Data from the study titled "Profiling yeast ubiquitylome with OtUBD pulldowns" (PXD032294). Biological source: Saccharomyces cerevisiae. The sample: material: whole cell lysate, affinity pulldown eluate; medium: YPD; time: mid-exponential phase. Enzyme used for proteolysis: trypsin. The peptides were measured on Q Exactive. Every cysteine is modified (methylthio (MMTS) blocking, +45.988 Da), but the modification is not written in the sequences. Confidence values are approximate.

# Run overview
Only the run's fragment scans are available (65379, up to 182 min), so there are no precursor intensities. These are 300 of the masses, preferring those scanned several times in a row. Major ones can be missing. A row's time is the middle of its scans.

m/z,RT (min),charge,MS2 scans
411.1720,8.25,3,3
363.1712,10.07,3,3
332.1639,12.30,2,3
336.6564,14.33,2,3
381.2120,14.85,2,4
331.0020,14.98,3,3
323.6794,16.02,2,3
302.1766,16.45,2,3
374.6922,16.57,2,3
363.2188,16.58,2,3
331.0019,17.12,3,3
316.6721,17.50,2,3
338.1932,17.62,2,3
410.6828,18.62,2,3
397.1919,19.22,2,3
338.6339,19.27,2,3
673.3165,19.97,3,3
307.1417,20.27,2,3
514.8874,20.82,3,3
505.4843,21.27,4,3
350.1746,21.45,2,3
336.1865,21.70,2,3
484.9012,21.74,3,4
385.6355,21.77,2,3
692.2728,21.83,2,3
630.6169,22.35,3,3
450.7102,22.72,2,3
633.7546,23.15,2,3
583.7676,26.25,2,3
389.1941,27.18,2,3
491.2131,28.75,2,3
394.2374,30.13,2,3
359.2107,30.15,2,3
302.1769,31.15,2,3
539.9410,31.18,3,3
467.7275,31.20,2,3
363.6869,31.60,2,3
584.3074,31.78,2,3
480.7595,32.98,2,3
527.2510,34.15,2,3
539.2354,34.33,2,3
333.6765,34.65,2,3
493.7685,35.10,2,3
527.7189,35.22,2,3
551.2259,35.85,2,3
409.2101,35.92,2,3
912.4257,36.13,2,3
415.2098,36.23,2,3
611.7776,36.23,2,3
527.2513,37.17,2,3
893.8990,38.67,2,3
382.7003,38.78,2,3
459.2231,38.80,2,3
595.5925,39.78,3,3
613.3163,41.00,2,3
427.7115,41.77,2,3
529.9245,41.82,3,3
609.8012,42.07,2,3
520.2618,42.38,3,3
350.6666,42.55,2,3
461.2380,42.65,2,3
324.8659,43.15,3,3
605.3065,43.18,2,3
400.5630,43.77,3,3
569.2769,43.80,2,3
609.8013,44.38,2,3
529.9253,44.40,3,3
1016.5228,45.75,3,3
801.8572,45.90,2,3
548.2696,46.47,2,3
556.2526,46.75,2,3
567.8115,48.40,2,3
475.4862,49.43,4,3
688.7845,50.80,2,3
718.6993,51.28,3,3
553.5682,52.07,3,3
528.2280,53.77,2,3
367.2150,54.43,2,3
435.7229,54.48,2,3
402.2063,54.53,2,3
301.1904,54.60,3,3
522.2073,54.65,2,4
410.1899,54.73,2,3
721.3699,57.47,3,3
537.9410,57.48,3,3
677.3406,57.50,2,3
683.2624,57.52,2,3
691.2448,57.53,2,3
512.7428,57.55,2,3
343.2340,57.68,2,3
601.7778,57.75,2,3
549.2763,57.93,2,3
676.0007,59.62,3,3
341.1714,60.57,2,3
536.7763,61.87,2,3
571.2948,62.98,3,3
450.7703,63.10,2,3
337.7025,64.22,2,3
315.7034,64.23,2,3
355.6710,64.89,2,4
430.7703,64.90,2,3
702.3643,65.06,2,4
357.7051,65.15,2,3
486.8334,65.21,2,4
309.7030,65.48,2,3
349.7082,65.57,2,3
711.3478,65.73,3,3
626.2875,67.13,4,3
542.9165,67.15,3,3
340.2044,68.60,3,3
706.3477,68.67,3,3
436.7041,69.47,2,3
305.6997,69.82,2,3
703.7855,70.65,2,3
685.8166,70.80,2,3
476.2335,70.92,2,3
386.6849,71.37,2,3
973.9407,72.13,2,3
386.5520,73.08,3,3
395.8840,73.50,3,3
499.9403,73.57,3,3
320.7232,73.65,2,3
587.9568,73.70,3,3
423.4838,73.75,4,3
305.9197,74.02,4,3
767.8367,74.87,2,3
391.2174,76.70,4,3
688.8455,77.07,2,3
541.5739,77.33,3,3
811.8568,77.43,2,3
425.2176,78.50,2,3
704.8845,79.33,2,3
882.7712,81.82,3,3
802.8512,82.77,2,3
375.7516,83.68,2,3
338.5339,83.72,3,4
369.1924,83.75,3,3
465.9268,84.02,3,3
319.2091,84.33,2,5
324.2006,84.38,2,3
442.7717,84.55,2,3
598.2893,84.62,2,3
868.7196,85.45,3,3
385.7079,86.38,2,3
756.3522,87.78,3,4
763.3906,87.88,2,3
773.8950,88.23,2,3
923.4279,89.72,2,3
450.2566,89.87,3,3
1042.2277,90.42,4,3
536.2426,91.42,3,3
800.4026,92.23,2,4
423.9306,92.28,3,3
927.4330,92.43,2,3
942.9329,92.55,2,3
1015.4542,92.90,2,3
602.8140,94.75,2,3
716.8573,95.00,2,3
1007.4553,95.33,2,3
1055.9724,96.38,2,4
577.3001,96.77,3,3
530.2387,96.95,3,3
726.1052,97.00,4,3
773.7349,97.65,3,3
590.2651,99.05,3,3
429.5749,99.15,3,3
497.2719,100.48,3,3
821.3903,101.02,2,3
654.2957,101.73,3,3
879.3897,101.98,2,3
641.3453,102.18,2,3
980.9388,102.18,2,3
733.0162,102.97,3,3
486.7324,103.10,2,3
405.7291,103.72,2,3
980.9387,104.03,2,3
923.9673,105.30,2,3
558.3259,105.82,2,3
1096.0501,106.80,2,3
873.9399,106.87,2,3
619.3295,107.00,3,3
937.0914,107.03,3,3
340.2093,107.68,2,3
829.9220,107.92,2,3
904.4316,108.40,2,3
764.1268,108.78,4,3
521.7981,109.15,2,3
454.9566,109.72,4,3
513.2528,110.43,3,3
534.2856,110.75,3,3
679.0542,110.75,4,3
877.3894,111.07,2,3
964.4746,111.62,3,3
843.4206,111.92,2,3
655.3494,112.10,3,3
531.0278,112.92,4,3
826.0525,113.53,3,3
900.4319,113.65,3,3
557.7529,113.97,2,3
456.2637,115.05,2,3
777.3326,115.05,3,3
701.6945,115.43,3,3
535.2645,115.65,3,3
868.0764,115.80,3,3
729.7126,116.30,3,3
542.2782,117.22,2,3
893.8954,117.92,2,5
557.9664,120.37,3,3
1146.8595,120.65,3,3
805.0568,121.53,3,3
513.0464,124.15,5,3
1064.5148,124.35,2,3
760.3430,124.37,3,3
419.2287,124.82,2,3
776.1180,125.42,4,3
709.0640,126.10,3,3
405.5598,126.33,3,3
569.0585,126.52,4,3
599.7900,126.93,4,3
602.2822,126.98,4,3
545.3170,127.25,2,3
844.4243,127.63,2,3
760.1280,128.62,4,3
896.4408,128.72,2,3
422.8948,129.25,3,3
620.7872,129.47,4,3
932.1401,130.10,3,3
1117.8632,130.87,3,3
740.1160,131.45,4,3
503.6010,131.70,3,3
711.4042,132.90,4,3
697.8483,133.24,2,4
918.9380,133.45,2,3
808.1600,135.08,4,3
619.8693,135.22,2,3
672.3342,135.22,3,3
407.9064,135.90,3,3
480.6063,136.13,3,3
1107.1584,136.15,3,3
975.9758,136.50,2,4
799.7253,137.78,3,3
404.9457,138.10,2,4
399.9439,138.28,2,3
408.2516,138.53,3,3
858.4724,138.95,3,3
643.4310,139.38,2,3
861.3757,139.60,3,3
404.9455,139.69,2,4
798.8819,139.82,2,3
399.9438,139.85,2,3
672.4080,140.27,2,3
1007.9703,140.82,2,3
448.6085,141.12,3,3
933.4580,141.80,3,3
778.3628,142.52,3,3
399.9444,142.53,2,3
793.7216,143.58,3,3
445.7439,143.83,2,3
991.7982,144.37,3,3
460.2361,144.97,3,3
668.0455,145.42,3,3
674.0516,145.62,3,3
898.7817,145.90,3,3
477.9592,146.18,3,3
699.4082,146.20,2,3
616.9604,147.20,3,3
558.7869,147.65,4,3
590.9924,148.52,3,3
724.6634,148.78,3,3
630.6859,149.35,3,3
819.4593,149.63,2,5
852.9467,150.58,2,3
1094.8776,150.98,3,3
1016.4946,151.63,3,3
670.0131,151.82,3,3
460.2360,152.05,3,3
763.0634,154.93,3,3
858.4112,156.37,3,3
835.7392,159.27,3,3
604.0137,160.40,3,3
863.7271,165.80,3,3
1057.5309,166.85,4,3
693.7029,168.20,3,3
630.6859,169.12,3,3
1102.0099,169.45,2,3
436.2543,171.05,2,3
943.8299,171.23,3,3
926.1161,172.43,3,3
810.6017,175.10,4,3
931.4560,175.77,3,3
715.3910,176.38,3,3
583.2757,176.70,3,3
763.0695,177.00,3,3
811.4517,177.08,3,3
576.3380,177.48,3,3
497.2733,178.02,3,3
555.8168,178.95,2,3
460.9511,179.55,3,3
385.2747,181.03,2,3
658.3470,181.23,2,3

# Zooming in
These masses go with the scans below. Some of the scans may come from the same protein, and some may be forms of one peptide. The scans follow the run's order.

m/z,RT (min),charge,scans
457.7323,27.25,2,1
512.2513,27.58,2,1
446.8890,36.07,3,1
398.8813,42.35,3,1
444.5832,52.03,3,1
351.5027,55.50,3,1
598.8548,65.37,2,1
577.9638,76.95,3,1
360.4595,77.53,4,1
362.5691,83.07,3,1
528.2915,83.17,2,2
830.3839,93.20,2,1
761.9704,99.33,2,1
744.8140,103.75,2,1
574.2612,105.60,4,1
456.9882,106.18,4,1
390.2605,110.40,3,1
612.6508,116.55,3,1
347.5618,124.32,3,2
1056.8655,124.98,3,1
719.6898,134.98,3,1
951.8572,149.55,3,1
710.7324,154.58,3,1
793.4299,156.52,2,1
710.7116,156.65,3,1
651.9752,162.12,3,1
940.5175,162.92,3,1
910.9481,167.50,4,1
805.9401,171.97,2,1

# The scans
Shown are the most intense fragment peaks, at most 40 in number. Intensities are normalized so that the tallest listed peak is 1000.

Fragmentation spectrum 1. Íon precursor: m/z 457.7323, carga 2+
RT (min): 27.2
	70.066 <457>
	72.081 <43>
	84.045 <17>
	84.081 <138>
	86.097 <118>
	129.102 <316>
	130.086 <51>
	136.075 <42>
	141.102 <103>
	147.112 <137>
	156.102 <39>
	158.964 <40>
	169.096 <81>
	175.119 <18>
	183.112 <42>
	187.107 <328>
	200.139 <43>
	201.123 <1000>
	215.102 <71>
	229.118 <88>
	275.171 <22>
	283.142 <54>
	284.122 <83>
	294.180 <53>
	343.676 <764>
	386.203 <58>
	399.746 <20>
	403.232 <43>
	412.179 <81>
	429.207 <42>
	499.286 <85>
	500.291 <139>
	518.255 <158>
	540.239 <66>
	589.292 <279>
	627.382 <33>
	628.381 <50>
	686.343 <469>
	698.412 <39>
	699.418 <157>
Assignment: DIPADQQK
Certainty: near certain, 99%
Peaks accounted for:
| m/z | ion |
|---|---|
| 147.11 | y1 |
| 275.17 | y2 |
| 403.23 | y3 |
| 518.26 | y4 |
| 589.29 | y5 |
| 686.34 | y6 |
| 343.68 | y6²⁺ |
| 229.12 | b2 |
| 129.10 | y1-H2O |
| 130.09 | y1-NH3 |
| 386.20 | y3-NH3 |
| 201.12 | a2 |
| 141.10 | int PA-CO |
| 169.10 | int PA |
| 284.12 | int PAD |
| 412.18 | int PADQ |
| 540.24 | int PADQQ |
| 70.07 | imm P |
| 84.05 | imm Q-NH3 |
| 84.08 | imm K-NH3 |
| 86.10 | imm L/I |

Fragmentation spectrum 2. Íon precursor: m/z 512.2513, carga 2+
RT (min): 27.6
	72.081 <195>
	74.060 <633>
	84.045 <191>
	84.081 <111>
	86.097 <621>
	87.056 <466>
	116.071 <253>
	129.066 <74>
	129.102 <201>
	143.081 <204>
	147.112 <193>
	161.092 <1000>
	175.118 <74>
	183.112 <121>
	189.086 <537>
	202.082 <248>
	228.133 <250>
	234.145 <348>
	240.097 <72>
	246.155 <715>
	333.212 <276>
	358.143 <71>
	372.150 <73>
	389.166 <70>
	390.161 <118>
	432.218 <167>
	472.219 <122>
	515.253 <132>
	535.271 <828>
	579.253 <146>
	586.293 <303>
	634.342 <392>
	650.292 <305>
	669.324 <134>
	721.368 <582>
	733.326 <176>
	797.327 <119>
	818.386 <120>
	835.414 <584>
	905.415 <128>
Assignment: TSNSVSDVSK
Certainty: near certain, 99%
Peaks accounted for:
| m/z | ion |
|---|---|
| 147.11 | y1 |
| 234.15 | y2 |
| 333.21 | y3 |
| 535.27 | y5 |
| 634.34 | y6 |
| 721.37 | y7 |
| 835.41 | y8 |
| 189.09 | b2 |
| 390.16 | b4 |
| 129.10 | y1-H2O |
| 818.39 | y8-NH3 |
| 905.42 | y9-NH3 |
| 372.15 | b4-H2O |
| 74.06 | a1 |
| 161.09 | a2 |
| 202.08 | int SN |
| 389.17 | int SVSD |
| 72.08 | imm V |
| 84.08 | imm K-NH3 |
| 87.06 | imm N |

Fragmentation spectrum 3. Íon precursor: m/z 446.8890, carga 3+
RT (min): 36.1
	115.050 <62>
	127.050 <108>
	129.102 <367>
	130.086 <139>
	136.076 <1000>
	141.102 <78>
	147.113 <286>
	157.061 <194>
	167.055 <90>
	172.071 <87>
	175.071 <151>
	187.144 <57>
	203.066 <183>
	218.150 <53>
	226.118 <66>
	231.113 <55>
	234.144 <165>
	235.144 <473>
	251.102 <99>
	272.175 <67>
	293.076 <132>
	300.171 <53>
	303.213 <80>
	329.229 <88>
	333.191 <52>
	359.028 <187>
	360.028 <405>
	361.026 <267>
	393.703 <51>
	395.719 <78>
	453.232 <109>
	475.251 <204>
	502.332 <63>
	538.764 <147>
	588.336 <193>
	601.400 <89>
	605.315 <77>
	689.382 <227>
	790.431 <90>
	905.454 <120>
Assignment: YVGNN[Deamidated]GKEEISK
Certainty: near certain, 99%
Peaks accounted for:
| m/z | ion |
|---|---|
| 147.11 | y1 |
| 234.14 | y2 |
| 605.32 | y5 |
| 790.43 | y7 |
| 395.72 | y7²⁺ |
| 905.45 | y8 |
| 453.23 | y8²⁺ |
| 538.76 | y10²⁺ |
| 129.10 | y1-H2O |
| 130.09 | y1-NH3 |
| 235.14 | a2 |
| 172.07 | int GN |
| 136.08 | imm Y |

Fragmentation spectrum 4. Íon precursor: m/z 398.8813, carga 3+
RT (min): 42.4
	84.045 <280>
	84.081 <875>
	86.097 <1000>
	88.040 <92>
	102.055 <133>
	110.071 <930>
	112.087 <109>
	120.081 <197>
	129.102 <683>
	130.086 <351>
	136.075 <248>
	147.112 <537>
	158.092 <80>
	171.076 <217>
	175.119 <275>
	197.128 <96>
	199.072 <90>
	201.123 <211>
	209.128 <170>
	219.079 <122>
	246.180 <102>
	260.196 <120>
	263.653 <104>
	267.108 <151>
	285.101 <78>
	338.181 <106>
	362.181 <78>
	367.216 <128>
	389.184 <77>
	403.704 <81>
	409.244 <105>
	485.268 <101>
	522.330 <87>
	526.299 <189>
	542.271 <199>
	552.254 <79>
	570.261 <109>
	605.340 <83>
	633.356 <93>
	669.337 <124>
Assignment: HM[Oxidation]LTAVHELK
Certainty: near certain, 99%
Peaks accounted for:
| m/z | ion |
|---|---|
| 147.11 | y1 |
| 260.20 | y2 |
| 526.30 | y4 |
| 263.65 | y4²⁺ |
| 285.10 | b2 |
| 669.34 | b6 |
| 403.70 | b7²⁺ |
| 129.10 | y1-H2O |
| 130.09 | y1-NH3 |
| 552.25 | b5-H2O |
| 605.34 | b6-CH4SO |
| 267.11 | int HE |
| 84.05 | imm E-H2O |
| 84.08 | imm K-NH3 |
| 86.10 | imm L/I |
| 102.06 | imm E |
| 110.07 | imm H |

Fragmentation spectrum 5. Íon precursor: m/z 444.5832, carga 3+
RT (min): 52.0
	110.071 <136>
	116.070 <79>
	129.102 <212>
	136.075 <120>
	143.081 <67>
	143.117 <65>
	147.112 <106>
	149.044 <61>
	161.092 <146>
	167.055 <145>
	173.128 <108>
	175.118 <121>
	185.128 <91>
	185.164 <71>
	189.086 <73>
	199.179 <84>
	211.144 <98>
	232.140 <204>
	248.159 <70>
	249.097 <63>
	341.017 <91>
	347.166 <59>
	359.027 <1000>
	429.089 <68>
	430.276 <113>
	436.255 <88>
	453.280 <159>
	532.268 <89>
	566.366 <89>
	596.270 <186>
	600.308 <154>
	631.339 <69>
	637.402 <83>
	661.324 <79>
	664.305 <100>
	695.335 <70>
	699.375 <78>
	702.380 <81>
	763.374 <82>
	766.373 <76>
Assignment: NKPLIAVNM[Oxidation]TSK
Certainty: very likely, 90%
Peaks accounted for:
| m/z | ion |
|---|---|
| 147.11 | y1 |
| 596.27 | y5 |
| 695.34 | y6 |
| 766.37 | y7 |
| 453.28 | b4 |
| 566.37 | b5 |
| 637.40 | b6 |
| 129.10 | y1-H2O |
| 532.27 | y5-CH4SO |
| 631.34 | y6-CH4SO |
| 702.38 | y7-CH4SO |
| 436.26 | b4-NH3 |

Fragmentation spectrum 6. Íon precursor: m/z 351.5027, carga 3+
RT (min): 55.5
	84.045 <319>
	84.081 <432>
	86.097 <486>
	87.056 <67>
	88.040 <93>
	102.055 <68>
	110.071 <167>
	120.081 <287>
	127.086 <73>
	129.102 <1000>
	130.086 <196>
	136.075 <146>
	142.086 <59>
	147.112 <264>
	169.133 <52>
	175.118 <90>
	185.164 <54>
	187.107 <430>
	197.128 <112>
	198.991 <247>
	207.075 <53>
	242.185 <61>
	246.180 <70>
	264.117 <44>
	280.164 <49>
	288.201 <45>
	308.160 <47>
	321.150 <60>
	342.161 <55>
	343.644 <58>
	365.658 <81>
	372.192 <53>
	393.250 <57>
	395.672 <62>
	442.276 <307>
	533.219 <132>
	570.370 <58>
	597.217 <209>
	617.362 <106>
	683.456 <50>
Assignment: DVLKPM[Oxidation]GCK
Certainty: very likely, 90%
Peaks accounted for:
| m/z | ion |
|---|---|
| 147.11 | y1 |
| 597.22 | y5 |
| 129.10 | y1-H2O |
| 130.09 | y1-NH3 |
| 533.22 | y5-CH4SO |
| 88.04 | a1 |
| 187.11 | a2 |
| 84.08 | imm K-NH3 |
| 86.10 | imm L/I |

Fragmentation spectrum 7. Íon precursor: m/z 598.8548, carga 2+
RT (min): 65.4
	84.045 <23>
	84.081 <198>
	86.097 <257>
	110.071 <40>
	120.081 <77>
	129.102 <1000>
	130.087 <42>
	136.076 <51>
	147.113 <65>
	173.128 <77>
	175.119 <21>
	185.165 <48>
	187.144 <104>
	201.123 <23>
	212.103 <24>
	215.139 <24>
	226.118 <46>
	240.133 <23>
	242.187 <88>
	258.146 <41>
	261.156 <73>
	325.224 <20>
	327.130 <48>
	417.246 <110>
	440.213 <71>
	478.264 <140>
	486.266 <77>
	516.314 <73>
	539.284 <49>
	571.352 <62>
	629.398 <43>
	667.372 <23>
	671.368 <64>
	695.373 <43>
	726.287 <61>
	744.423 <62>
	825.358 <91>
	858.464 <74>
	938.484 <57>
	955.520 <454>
Assignment: LKPNDLVGVNK
Certainty: near certain, 99%
Peaks accounted for:
| m/z | ion |
|---|---|
| 147.11 | y1 |
| 261.16 | y2 |
| 417.25 | y4 |
| 516.31 | y5 |
| 629.40 | y6 |
| 744.42 | y7 |
| 858.46 | y8 |
| 955.52 | y9 |
| 478.26 | y9²⁺ |
| 242.19 | b2 |
| 129.10 | y1-H2O |
| 130.09 | y1-NH3 |
| 327.13 | int PND |
| 440.21 | int PNDL |
| 539.28 | int PNDLV |
| 84.08 | imm K-NH3 |
| 86.10 | imm L/I |

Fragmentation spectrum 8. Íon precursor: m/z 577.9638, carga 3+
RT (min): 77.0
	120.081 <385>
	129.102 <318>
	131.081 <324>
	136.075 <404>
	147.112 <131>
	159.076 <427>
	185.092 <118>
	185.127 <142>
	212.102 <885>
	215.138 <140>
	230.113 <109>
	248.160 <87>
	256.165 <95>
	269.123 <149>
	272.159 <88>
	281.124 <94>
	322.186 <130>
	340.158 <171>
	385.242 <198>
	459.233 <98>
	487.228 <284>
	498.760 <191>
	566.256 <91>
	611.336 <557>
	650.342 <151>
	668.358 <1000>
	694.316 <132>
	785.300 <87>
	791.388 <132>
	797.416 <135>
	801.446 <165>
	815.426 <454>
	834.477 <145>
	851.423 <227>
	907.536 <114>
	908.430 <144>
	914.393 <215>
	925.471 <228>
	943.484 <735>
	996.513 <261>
Assignment: VNDLKEEISNVQESK
Certainty: toss-up, 60%
Peaks accounted for:
| m/z | ion |
|---|---|
| 147.11 | y1 |
| 791.39 | y7 |
| 129.10 | y1-H2O |

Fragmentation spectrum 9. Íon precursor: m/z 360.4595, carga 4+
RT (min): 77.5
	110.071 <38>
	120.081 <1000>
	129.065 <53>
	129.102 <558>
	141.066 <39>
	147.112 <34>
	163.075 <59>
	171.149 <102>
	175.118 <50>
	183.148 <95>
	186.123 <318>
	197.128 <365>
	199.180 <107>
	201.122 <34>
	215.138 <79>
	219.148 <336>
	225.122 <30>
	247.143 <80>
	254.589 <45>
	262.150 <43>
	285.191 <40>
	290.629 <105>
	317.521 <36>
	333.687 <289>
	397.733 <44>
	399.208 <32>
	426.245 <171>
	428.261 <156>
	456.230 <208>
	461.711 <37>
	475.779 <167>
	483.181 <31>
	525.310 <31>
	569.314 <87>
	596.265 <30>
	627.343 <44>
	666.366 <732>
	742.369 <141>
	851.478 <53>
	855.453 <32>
Assignment: ELFVVGKPIGHSR
Certainty: near certain, 99%
Peaks accounted for:
| m/z | ion |
|---|---|
| 175.12 | y1 |
| 262.15 | y2 |
| 399.21 | y3 |
| 456.23 | y4 |
| 569.31 | y5 |
| 666.37 | y6 |
| 333.69 | y6²⁺ |
| 397.73 | y7²⁺ |
| 851.48 | y8 |
| 426.25 | y8²⁺ |
| 475.78 | y9²⁺ |
| 317.52 | y9³⁺ |
| 525.31 | y10²⁺ |
| 225.12 | b2-H2O |
| 627.34 | b6-H2O |
| 215.14 | a2 |
| 186.12 | int GK |
| 219.15 | int FV-CO |
| 247.14 | int FV |
| 285.19 | int VGK |
| 110.07 | imm H |
| 120.08 | imm F |

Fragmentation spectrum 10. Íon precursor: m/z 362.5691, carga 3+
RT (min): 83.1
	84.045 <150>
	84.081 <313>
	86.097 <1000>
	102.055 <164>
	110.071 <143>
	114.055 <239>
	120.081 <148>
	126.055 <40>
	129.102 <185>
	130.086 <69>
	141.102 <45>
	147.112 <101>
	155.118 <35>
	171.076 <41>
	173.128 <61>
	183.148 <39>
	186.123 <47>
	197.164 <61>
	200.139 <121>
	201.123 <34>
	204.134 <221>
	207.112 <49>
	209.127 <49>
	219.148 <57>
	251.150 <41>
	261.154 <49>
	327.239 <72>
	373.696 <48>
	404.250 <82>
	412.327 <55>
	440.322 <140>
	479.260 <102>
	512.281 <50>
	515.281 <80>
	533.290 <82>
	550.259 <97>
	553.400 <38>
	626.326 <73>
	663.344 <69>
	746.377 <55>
Assignment: KVVILESIGK
Certainty: near certain, 99%
Peaks accounted for:
| m/z | ion |
|---|---|
| 147.11 | y1 |
| 204.13 | y2 |
| 404.25 | y4 |
| 533.29 | y5 |
| 327.24 | b3 |
| 440.32 | b4 |
| 553.40 | b5 |
| 129.10 | y1-H2O |
| 130.09 | y1-NH3 |
| 186.12 | y2-H2O |
| 515.28 | y5-H2O |
| 155.12 | b3-H2O²⁺ |
| 412.33 | a4 |
| 173.13 | int SI-CO |
| 201.12 | int SI |
| 84.05 | imm E-H2O |
| 84.08 | imm K-NH3 |
| 86.10 | imm L/I |
| 102.06 | imm E |

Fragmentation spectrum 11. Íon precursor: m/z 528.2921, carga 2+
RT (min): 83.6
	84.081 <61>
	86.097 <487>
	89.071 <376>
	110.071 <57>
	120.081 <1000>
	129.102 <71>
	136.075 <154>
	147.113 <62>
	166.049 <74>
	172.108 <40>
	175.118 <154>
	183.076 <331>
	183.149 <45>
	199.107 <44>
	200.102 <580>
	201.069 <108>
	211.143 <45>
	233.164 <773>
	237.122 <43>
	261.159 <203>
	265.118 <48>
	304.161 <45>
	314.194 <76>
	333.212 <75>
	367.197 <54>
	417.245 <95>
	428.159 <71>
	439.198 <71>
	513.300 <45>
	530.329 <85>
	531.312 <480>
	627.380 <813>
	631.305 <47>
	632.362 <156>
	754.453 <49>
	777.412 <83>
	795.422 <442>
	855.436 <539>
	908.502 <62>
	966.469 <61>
Assignment: FLYTPTSVK
Certainty: near certain, 99%
Peaks accounted for:
| m/z | ion |
|---|---|
| 147.11 | y1 |
| 333.21 | y3 |
| 531.31 | y5 |
| 632.36 | y6 |
| 795.42 | y7 |
| 908.50 | y8 |
| 261.16 | b2 |
| 129.10 | y1-H2O |
| 513.30 | y5-H2O |
| 777.41 | y7-H2O |
| 233.16 | a2 |
| 199.11 | int TP |
| 237.12 | int YT-CO |
| 265.12 | int YT |
| 84.08 | imm K-NH3 |
| 86.10 | imm L/I |
| 120.08 | imm F |
| 136.08 | imm Y |

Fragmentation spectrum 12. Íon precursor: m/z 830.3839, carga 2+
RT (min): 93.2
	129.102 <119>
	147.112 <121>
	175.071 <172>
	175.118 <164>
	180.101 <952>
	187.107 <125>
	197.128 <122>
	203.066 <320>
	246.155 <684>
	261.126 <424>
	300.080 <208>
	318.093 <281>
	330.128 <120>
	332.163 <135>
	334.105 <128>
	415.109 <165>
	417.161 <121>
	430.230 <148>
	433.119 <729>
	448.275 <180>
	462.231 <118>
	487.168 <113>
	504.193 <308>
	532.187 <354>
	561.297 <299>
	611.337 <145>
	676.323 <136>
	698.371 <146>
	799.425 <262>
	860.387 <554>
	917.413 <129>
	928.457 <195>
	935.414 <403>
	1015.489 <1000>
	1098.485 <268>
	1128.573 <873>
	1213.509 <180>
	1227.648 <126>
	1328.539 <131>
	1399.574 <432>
Assignment: DSDDVISETSYSTLK
Certainty: near certain, 99%
Peaks accounted for:
| m/z | ion |
|---|---|
| 147.11 | y1 |
| 448.28 | y4 |
| 611.34 | y5 |
| 698.37 | y6 |
| 799.43 | y7 |
| 928.46 | y8 |
| 1015.49 | y9 |
| 1128.57 | y10 |
| 1227.65 | y11 |
| 203.07 | b2 |
| 318.09 | b3 |
| 433.12 | b4 |
| 532.19 | b5 |
| 129.10 | y1-H2O |
| 300.08 | b3-H2O |
| 415.11 | b4-H2O |
| 175.07 | a2 |
| 504.19 | a5 |
| 330.13 | int DDV |
| 417.16 | int SDDV |

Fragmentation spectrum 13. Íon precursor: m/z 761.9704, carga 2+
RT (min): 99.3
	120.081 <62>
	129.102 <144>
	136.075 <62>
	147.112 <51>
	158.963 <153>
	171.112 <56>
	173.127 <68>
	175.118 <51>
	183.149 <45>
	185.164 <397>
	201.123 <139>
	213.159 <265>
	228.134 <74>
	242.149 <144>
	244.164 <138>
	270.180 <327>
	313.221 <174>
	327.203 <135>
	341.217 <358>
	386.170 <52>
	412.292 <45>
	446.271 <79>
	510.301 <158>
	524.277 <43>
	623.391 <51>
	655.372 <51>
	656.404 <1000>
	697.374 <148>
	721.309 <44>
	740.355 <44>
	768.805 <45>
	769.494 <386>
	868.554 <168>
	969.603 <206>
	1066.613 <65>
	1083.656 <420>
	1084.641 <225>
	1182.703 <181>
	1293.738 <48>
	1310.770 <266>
Assignment: VIGAVNTVIPLGNKK
Certainty: near certain, 99%
Peaks accounted for:
| m/z | ion |
|---|---|
| 147.11 | y1 |
| 446.27 | y4 |
| 656.40 | y6 |
| 769.49 | y7 |
| 868.55 | y8 |
| 969.60 | y9 |
| 1083.66 | y10 |
| 1182.70 | y11 |
| 1310.77 | y13 |
| 213.16 | b2 |
| 270.18 | b3 |
| 341.22 | b4 |
| 655.37 | b7 |
| 129.10 | y1-H2O |
| 1066.61 | y10-NH3 |
| 1293.74 | y13-NH3 |
| 185.16 | a2 |
| 313.22 | a4 |
| 171.11 | int IG |
| 173.13 | int TV-CO |
| 201.12 | int TV |
| 228.13 | int GAV |
| 242.15 | int IGA |
| 510.30 | int PLGNK |

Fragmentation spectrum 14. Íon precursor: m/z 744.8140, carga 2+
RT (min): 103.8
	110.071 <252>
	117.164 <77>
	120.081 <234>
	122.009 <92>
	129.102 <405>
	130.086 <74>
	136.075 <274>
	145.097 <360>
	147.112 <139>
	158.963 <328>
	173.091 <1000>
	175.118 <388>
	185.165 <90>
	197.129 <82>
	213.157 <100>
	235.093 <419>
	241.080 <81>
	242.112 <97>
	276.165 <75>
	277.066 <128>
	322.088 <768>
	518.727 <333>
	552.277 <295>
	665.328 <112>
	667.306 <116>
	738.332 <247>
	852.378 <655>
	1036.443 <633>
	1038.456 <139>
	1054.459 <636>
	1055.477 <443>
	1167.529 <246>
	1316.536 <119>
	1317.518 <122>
Assignment: TACIW[Oxidation]NADEFTR
Certainty: likely, 75%
Peaks accounted for:
| m/z | ion |
|---|---|
| 175.12 | y1 |
| 276.17 | y2 |
| 552.28 | y4 |
| 667.31 | y5 |
| 738.33 | y6 |
| 852.38 | y7 |
| 1054.46 | y8 |
| 1167.53 | y9 |
| 1316.54 | y10 |
| 173.09 | b2 |
| 322.09 | b3 |
| 1036.44 | y8-H2O |
| 518.73 | y8-H2O²⁺ |
| 145.10 | a2 |
| 120.08 | imm F |

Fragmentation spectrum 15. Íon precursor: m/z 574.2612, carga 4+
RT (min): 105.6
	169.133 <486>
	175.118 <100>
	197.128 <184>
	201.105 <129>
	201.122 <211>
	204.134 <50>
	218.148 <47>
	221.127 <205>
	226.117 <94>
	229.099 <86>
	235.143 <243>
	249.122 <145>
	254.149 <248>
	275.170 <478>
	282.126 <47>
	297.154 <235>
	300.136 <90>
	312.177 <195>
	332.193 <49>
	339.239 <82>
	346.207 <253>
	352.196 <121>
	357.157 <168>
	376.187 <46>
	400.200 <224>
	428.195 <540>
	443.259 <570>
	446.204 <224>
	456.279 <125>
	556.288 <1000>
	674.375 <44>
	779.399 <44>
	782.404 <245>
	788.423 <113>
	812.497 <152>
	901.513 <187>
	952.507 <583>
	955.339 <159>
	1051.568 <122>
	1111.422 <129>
Assignment: DLKVPSDSSGPVGVCTYDDHR at M+1
Certainty: very likely, 90%
Peaks accounted for:
| m/z | ion |
|---|---|
| 175.12 | y1 |
| 312.18 | y2 |
| 955.34 | y7 |
| 1111.42 | y9 |
| 456.28 | b4 |
| 201.12 | a2 |

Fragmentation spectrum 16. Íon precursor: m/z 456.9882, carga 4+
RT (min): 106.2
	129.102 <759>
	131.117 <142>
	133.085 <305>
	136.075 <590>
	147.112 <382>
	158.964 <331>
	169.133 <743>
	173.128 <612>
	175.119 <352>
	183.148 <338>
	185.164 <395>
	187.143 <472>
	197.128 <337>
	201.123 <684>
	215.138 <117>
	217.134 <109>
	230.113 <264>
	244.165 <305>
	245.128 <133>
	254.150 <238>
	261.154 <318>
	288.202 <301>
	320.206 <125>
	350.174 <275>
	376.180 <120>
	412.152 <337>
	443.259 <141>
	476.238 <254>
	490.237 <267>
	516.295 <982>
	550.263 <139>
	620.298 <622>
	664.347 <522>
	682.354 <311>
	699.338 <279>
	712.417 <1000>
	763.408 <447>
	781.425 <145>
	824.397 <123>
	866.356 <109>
Assignment: TLM[Oxidation]HIETHILPFDNK
Certainty: very likely, 90%
Peaks accounted for:
| m/z | ion |
|---|---|
| 147.11 | y1 |
| 261.15 | y2 |
| 376.18 | y3 |
| 620.30 | y5 |
| 215.14 | b2 |
| 490.24 | b8²⁺ |
| 129.10 | y1-H2O |
| 197.13 | b2-H2O |
| 824.40 | b7-H2O |
| 187.14 | a2 |

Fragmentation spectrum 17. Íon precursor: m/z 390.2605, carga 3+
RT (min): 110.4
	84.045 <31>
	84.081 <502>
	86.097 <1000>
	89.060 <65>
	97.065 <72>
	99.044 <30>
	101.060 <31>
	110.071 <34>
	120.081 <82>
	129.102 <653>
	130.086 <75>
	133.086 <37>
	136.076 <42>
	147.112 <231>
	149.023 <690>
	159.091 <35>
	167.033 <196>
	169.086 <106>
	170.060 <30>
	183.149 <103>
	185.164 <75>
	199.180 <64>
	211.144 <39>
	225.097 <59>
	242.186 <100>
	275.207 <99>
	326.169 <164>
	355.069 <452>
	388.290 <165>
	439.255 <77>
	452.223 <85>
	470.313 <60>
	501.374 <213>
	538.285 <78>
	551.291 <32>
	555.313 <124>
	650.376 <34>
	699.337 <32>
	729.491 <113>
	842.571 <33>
Assignment: KTPLDILLKK
Certainty: near certain, 99%
Peaks accounted for:
| m/z | ion |
|---|---|
| 147.11 | y1 |
| 275.21 | y2 |
| 388.29 | y3 |
| 501.37 | y4 |
| 729.49 | y6 |
| 842.57 | y7 |
| 470.31 | y8²⁺ |
| 555.31 | b5 |
| 129.10 | y1-H2O |
| 130.09 | y1-NH3 |
| 538.29 | b5-NH3 |
| 326.17 | int PLD |
| 439.26 | int PLDI |
| 84.08 | imm K-NH3 |
| 86.10 | imm L/I |

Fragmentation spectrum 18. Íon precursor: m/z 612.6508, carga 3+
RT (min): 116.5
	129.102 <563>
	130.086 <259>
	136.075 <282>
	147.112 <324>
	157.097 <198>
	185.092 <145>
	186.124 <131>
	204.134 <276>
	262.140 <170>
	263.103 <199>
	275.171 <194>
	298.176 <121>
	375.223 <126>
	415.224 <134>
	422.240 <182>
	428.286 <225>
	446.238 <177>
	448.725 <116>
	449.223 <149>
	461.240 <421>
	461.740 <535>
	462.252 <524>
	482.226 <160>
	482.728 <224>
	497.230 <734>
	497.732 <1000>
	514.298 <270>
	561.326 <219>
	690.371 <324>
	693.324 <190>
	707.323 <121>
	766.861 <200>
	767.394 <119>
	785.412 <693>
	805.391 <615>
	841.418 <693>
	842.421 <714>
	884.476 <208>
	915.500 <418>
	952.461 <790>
Assignment: K[GG]TAVVDGVFDEVSLDK
Certainty: very likely, 85%
Peaks accounted for:
| m/z | ion |
|---|---|
| 147.11 | y1 |
| 262.14 | y2 |
| 375.22 | y3 |
| 462.25 | y4 |
| 561.33 | y5 |
| 690.37 | y6 |
| 805.39 | y7 |
| 952.46 | y8 |
| 415.22 | b3 |
| 514.30 | b4 |
| 785.41 | b7 |
| 884.48 | b8 |
| 129.10 | y1-H2O |
| 130.09 | y1-NH3 |
| 767.39 | b7-H2O |

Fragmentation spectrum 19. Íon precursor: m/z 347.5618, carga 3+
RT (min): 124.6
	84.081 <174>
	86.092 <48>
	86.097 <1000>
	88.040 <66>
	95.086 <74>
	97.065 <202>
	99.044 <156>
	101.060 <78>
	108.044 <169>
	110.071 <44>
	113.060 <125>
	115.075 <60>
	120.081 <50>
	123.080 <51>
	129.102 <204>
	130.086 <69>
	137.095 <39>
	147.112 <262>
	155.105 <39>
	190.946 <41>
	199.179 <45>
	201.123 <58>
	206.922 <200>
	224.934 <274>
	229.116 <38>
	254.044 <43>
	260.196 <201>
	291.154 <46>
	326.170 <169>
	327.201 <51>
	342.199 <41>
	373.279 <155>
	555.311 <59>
Against scan 17, this peptide measures about 128.10 Da lighter. The peaks in common include that scan's b5 and y1. Moved by the same mass: that scan's y3 to 260.20 (y2 here), y4 to 373.28 (y3 here).
Assignment: KTPLDILLK
Certainty: near certain, 99%
Peaks accounted for:
| m/z | ion |
|---|---|
| 147.11 | y1 |
| 260.20 | y2 |
| 373.28 | y3 |
| 327.20 | b3 |
| 555.31 | b5 |
| 129.10 | y1-H2O |
| 130.09 | y1-NH3 |
| 201.12 | int LD-CO |
| 229.12 | int LD |
| 326.17 | int PLD |
| 342.20 | int LDI |
| 84.08 | imm K-NH3 |
| 86.10 | imm L/I |
| 88.04 | imm D |

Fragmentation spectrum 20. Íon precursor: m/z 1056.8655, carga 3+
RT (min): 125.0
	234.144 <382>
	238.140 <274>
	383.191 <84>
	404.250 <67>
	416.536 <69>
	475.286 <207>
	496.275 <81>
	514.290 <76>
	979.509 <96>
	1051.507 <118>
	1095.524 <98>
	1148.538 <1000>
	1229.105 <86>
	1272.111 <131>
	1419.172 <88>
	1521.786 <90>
Assignment: ELGTLLSHQGSITALQFSHPASSSEDAAVSK
Certainty: toss-up, 60%
Peaks accounted for:
| m/z | ion |
|---|---|
| 234.14 | y2 |
| 404.25 | y4 |
| 475.29 | y5 |
| 1051.51 | y11 |
| 1148.54 | y12 |
| 1095.52 | y22²⁺ |
| 514.29 | b5 |
| 979.51 | b9 |
| 383.19 | b4-H2O |
| 496.28 | b5-H2O |

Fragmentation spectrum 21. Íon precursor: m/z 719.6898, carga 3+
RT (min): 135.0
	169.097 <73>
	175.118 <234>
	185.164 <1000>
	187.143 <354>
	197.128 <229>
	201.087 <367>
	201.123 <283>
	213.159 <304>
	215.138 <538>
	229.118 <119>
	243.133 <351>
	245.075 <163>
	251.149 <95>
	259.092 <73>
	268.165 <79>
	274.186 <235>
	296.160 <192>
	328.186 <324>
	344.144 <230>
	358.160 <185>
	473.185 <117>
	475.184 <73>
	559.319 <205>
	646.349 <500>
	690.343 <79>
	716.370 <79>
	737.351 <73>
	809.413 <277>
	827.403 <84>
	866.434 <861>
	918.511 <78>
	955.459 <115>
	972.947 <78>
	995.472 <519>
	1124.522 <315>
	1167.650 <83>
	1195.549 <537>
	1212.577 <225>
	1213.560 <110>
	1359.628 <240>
Assignment: LVDLDELFEQQHNN[Deamidated]QSVK
Certainty: toss-up, 40%
Other contenders: LVDLDELFEQQHN[Deamidated]NQSVK (toss-up, 40%); LVDLDELFEQQHNNQ[Deamidated]SVK (long shot, 10%)
Localization is not certain.
Fragments explained for the leading candidate:
| m/z | ion |
|---|---|
| 690.34 | y6 |
| 827.40 | y7 |
| 955.46 | y8 |
| 1359.63 | y11 |
| 972.95 | y16²⁺ |
| 213.16 | b2 |
| 328.19 | b3 |
| 1195.55 | y10-NH3 |
| 185.16 | a2 |
| 344.14 | int DLD |
| 358.16 | int LDE |
| 473.19 | int DLDE |

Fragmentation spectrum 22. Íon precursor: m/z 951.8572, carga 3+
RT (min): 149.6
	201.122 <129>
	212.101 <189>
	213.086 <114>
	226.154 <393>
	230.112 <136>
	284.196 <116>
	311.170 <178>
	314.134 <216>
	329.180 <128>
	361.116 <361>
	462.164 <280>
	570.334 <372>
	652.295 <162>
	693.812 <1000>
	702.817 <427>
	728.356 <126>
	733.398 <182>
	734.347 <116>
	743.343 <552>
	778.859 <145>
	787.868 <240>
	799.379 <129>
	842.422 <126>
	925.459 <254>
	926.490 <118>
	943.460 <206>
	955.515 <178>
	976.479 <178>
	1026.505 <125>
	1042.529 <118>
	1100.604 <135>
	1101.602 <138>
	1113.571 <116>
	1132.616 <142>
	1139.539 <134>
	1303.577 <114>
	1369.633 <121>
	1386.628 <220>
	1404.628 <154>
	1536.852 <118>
Assignment: QTVFLPM[Oxidation]VGLVDPDKLKPNDLVGVNK at M+1
Certainty: toss-up, 60%
Peaks accounted for:
| m/z | ion |
|---|---|
| 955.52 | y9 |
| 1132.62 | y21²⁺ |
| 230.11 | b2 |
| 329.18 | b3 |
| 212.10 | b2-H2O |
| 213.09 | b2-NH3 |
| 311.17 | b3-H2O |

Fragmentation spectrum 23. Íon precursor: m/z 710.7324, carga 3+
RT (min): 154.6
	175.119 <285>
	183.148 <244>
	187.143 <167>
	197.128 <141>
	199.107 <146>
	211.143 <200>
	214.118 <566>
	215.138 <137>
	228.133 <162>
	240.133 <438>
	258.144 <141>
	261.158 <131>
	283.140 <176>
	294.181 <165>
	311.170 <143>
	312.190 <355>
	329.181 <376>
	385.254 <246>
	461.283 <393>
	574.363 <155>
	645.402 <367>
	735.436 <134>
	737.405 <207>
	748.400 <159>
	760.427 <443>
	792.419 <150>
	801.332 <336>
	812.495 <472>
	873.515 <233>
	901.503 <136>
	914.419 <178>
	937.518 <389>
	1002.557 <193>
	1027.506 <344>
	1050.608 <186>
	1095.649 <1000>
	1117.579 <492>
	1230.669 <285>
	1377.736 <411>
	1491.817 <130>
Assignment: EKAPTIIFIDELDAIGTKR
Certainty: near certain, 99%
Peaks accounted for:
| m/z | ion |
|---|---|
| 175.12 | y1 |
| 461.28 | y4 |
| 574.36 | y5 |
| 645.40 | y6 |
| 760.43 | y7 |
| 873.52 | y8 |
| 1002.56 | y9 |
| 1117.58 | y10 |
| 1230.67 | y11 |
| 1377.74 | y12 |
| 901.50 | y16²⁺ |
| 258.14 | b2 |
| 329.18 | b3 |
| 737.41 | y13-NH3²⁺ |
| 240.13 | b2-H2O |
| 311.17 | b3-H2O |
| 735.44 | b7-H2O |
| 187.14 | int TI-CO |
| 197.13 | int TI-H2O |
| 199.11 | int PT |
| 215.14 | int TI |
| 261.16 | int IF |
| 294.18 | int PTI-H2O |
| 312.19 | int PTI |

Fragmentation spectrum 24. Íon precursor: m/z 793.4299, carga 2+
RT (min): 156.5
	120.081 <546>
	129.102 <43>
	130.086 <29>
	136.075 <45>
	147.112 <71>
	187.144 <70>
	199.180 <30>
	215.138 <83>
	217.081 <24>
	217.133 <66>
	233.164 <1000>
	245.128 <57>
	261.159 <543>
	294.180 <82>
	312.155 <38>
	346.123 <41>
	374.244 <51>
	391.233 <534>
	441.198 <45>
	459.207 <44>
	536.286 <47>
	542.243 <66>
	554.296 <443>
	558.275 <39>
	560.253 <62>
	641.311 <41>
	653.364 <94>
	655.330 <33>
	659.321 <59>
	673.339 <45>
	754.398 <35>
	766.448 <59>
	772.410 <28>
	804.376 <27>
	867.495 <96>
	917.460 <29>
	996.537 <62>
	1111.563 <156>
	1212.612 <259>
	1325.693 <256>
Assignment: FILTDETLVYPFK
Certainty: near certain, 99%
Peaks accounted for:
| m/z | ion |
|---|---|
| 147.11 | y1 |
| 294.18 | y2 |
| 391.23 | y3 |
| 554.30 | y4 |
| 653.36 | y5 |
| 766.45 | y6 |
| 867.50 | y7 |
| 996.54 | y8 |
| 1111.56 | y9 |
| 1212.61 | y10 |
| 1325.69 | y11 |
| 261.16 | b2 |
| 374.24 | b3 |
| 129.10 | y1-H2O |
| 130.09 | y1-NH3 |
| 536.29 | y4-H2O |
| 233.16 | a2 |
| 187.14 | int LT-CO |
| 215.14 | int LT |
| 217.08 | int TD |
| 217.13 | int PF-CO |
| 245.13 | int PF |
| 346.12 | int TDE |
| 459.21 | int LTDE |
| 120.08 | imm F |
| 136.08 | imm Y |

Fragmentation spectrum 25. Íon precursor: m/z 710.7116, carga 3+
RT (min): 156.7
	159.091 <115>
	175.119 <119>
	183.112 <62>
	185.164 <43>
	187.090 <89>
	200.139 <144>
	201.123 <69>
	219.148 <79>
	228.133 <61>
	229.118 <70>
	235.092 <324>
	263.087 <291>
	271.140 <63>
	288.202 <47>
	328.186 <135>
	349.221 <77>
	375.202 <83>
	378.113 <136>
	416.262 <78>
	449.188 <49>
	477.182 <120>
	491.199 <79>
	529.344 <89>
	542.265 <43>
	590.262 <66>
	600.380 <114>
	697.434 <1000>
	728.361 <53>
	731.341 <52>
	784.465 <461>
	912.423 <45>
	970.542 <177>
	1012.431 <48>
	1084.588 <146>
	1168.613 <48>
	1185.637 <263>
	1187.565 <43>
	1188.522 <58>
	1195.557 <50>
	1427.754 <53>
Assignment: ICLDVLK[GG]TNWSPALQIR
Certainty: very likely, 90%
Peaks accounted for:
| m/z | ion |
|---|---|
| 175.12 | y1 |
| 288.20 | y2 |
| 416.26 | y3 |
| 529.34 | y4 |
| 600.38 | y5 |
| 697.43 | y6 |
| 349.22 | y6²⁺ |
| 784.47 | y7 |
| 970.54 | y8 |
| 1084.59 | y9 |
| 1185.64 | y10 |
| 263.09 | b2 |
| 491.20 | b4 |
| 590.26 | b5 |
| 1168.61 | y10-NH3 |
| 235.09 | a2 |
| 201.12 | int LD-CO |
| 229.12 | int LD |
| 328.19 | int LDV |
| 378.11 | int CLD |
| 477.18 | int CLDV |
| 159.09 | imm W |

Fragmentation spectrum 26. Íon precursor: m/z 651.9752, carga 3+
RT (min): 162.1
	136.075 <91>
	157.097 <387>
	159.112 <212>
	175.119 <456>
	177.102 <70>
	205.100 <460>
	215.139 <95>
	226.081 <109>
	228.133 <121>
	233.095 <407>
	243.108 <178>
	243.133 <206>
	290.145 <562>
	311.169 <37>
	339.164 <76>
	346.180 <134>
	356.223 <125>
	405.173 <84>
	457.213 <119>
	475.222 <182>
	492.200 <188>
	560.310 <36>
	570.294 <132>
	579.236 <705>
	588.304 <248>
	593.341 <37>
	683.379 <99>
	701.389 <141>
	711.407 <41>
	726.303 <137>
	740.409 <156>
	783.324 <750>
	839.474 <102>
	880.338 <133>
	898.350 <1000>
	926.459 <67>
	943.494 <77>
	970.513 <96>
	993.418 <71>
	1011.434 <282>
Assignment: TMLELLNQLDGFSSDDR
Certainty: very likely, 90%
Peaks accounted for:
| m/z | ion |
|---|---|
| 175.12 | y1 |
| 290.15 | y2 |
| 405.17 | y3 |
| 492.20 | y4 |
| 579.24 | y5 |
| 726.30 | y6 |
| 783.32 | y7 |
| 898.35 | y8 |
| 1011.43 | y9 |
| 233.10 | b2 |
| 346.18 | b3 |
| 475.22 | b4 |
| 588.30 | b5 |
| 701.39 | b6 |
| 943.49 | b8 |
| 880.34 | y8-H2O |
| 993.42 | y9-H2O |
| 457.21 | b4-H2O |
| 570.29 | b5-H2O |
| 683.38 | b6-H2O |
| 926.46 | b8-NH3 |
| 205.10 | a2 |
| 560.31 | a5 |
| 215.14 | int LE-CO |
| 228.13 | int LN |
| 243.11 | int NQ |
| 243.13 | int LE |

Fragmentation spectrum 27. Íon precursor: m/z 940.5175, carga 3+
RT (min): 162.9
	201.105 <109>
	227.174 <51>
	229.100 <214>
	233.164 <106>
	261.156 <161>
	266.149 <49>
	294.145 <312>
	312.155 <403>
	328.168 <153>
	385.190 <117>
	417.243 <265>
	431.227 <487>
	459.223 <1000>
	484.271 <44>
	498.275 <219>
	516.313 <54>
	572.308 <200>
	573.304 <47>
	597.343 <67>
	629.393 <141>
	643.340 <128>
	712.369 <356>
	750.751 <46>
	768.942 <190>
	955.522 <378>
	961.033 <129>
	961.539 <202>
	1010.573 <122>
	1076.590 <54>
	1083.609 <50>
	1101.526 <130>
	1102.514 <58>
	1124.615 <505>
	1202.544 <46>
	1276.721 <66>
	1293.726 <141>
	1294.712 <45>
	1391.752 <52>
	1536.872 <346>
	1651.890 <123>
Against scan 7, this peptide measures about 1622.84 Da heavier. Shared peaks include that scan's y2, y4, y5, y6 and y9.
Assignment: [Gln->pyro-Glu]-QTVFLPMVGLVDPDKLKPNDLVGVNK
Certainty: near certain, 99%
Peaks accounted for:
| m/z | ion |
|---|---|
| 261.16 | y2 |
| 417.24 | y4 |
| 516.31 | y5 |
| 629.39 | y6 |
| 955.52 | y9 |
| 1083.61 | y10 |
| 1536.87 | y14 |
| 768.94 | y14²⁺ |
| 1651.89 | y15 |
| 961.03 | y18²⁺ |
| 1010.57 | y19²⁺ |
| 1124.62 | y21²⁺ |
| 312.16 | b3 |
| 459.22 | b4 |
| 572.31 | b5 |
| 294.15 | b3-H2O |
| 431.23 | a4 |
| 201.11 | int PM-CO |
| 229.10 | int PM |
| 328.17 | int PMV |
| 385.19 | int PMVG |
| 498.28 | int PMVGL |
| 597.34 | int PMVGLV |
| 961.54 | y18²⁺ isotope |

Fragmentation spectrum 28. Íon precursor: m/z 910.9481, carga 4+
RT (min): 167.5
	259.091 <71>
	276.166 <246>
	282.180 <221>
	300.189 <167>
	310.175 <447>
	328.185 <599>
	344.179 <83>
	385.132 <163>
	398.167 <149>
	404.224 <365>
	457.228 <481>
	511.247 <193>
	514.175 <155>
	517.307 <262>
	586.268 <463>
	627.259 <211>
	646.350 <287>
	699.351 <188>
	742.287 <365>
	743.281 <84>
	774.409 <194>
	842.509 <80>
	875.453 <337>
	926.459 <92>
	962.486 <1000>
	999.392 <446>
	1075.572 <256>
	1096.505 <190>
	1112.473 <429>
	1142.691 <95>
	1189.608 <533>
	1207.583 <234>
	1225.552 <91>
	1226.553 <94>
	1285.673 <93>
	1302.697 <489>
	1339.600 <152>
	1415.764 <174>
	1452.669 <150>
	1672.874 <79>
Assignment: [Acetyl]-ATLEELDAQTLPGDDELDQEILNLSTQELQTR
Certainty: near certain, 99%
Peaks accounted for:
| m/z | ion |
|---|---|
| 276.17 | y2 |
| 404.22 | y3 |
| 517.31 | y4 |
| 646.35 | y5 |
| 774.41 | y6 |
| 875.45 | y7 |
| 962.49 | y8 |
| 1075.57 | y9 |
| 1189.61 | y10 |
| 1302.70 | y11 |
| 1672.87 | y14 |
| 1207.58 | y21²⁺ |
| 328.19 | b3 |
| 457.23 | b4 |
| 586.27 | b5 |
| 699.35 | b6 |
| 1285.67 | y11-NH3 |
| 310.18 | b3-H2O |
| 1096.51 | b10-H2O |
| 300.19 | a3 |
| 259.09 | int EE |
| 344.18 | int TLE |
| 385.13 | int PGDD |
| 514.18 | int PGDDE |
| 627.26 | int PGDDEL |

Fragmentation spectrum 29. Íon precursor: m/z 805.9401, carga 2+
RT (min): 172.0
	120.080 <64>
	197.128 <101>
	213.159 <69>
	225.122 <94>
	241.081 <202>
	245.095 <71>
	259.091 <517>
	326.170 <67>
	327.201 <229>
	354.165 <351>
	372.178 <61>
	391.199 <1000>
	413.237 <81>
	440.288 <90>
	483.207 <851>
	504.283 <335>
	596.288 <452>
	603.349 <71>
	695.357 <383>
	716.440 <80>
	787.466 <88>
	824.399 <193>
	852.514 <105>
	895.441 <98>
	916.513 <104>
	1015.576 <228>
Assignment: [Gln->pyro-Glu]-QIEELVEAIVLPM[Oxidation]K
Certainty: near certain, 99%
Peaks accounted for:
| m/z | ion |
|---|---|
| 391.20 | y3 |
| 504.28 | y4 |
| 603.35 | y5 |
| 716.44 | y6 |
| 787.47 | y7 |
| 916.51 | y8 |
| 1015.58 | y9 |
| 225.12 | b2 |
| 354.17 | b3 |
| 483.21 | b4 |
| 596.29 | b5 |
| 695.36 | b6 |
| 824.40 | b7 |
| 895.44 | b8 |
| 327.20 | y3-CH4SO |
| 440.29 | y4-CH4SO |
| 852.51 | y8-CH4SO |
| 197.13 | a2 |
| 326.17 | a3 |
| 213.16 | int LV |
| 241.08 | int EE-H2O |
| 245.10 | int PM[Oxidation] |
| 259.09 | int EE |
| 413.24 | int LVEA |

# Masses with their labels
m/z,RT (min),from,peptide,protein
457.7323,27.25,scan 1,DIPADQQK,ARO1
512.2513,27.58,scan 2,TSNSVSDVSK,TCB3
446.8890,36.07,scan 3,YVGNN[Deamidated]GKEEISK,TCB3
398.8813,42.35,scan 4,HM[Oxidation]LTAVHELK,ARO1
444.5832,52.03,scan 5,NKPLIAVNM[Oxidation]TSK,ARO1
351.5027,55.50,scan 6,DVLKPM[Oxidation]GCK,ARO1
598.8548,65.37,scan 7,LKPNDLVGVNK,RPT5
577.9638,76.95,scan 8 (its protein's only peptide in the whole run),VNDLKEEISNVQESK (uncertain),"KRE28, if the peptide is right (rests on one peptide)"
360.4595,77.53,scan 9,ELFVVGKPIGHSR,ARO1
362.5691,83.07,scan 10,KVVILESIGK,ARO1
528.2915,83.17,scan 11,FLYTPTSVK,TCB3
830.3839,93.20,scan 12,DSDDVISETSYSTLK,TCB3
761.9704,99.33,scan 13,VIGAVNTVIPLGNKK,ARO1
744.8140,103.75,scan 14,TACIW[Oxidation]NADEFTR (uncertain),"ARO1, if the peptide is right"
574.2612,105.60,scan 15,DLKVPSDSSGPVGVCTYDDHR at M+1,ARO1
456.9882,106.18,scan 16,TLM[Oxidation]HIETHILPFDNK,MAK11
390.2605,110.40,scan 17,KTPLDILLKK,ARO1
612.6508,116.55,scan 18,K[GG]TAVVDGVFDEVSLDK,TSA1
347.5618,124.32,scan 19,KTPLDILLK,ARO1
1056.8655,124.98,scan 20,ELGTLLSHQGSITALQFSHPASSSEDAAVSK (uncertain),"MAK11, if the peptide is right"
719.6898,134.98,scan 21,LVDLDELFEQQHNN[Deamidated]QSVK (site uncertain),ARO1
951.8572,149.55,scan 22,QTVFLPM[Oxidation]VGLVDPDKLKPNDLVGVNK at M+1 (uncertain),"RPT5, if the peptide is right"
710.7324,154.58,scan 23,EKAPTIIFIDELDAIGTKR,RPT5
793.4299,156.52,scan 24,FILTDETLVYPFK,ARO1
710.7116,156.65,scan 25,ICLDVLK[GG]TNWSPALQIR,UBC13
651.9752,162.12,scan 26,TMLELLNQLDGFSSDDR,RPT5
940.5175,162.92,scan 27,[Gln->pyro-Glu]-QTVFLPMVGLVDPDKLKPNDLVGVNK,RPT5
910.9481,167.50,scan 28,[Acetyl]-ATLEELDAQTLPGDDELDQEILNLSTQELQTR,RPT5
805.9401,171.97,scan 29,[Gln->pyro-Glu]-QIEELVEAIVLPM[Oxidation]K,RPT5

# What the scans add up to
- Scans 1, 4, 5, 6, 9, 10, 13, 15, 17, 19, 21 and 24: 12 peptides of Pentafunctional AROM polypeptide (ARO1, P08566). These scans cover residues 350-359, 372-381, 397-417, 455-464, 692-700, 801-821, 916-933, 1250-1261, 1308-1320 and 1386-1400 of its 1588 residues. Scan 14 may belong here too.
- Scans 2, 3, 11 and 12: 4 peptides of Tricalbin-3 (TCB3, Q03640). These scans cover residues 64-73, 897-908, 1078-1092 and 1115-1123 of its 1545 residues.
- Scans 7, 23, 26, 27, 28 and 29: 6 peptides of 26S proteasome regulatory subunit 6A (RPT5, P33297). These scans cover residues 2-33, 125-150, 189-202, 272-290 and 304-320 of its 434 residues. Scan 22 may belong here too.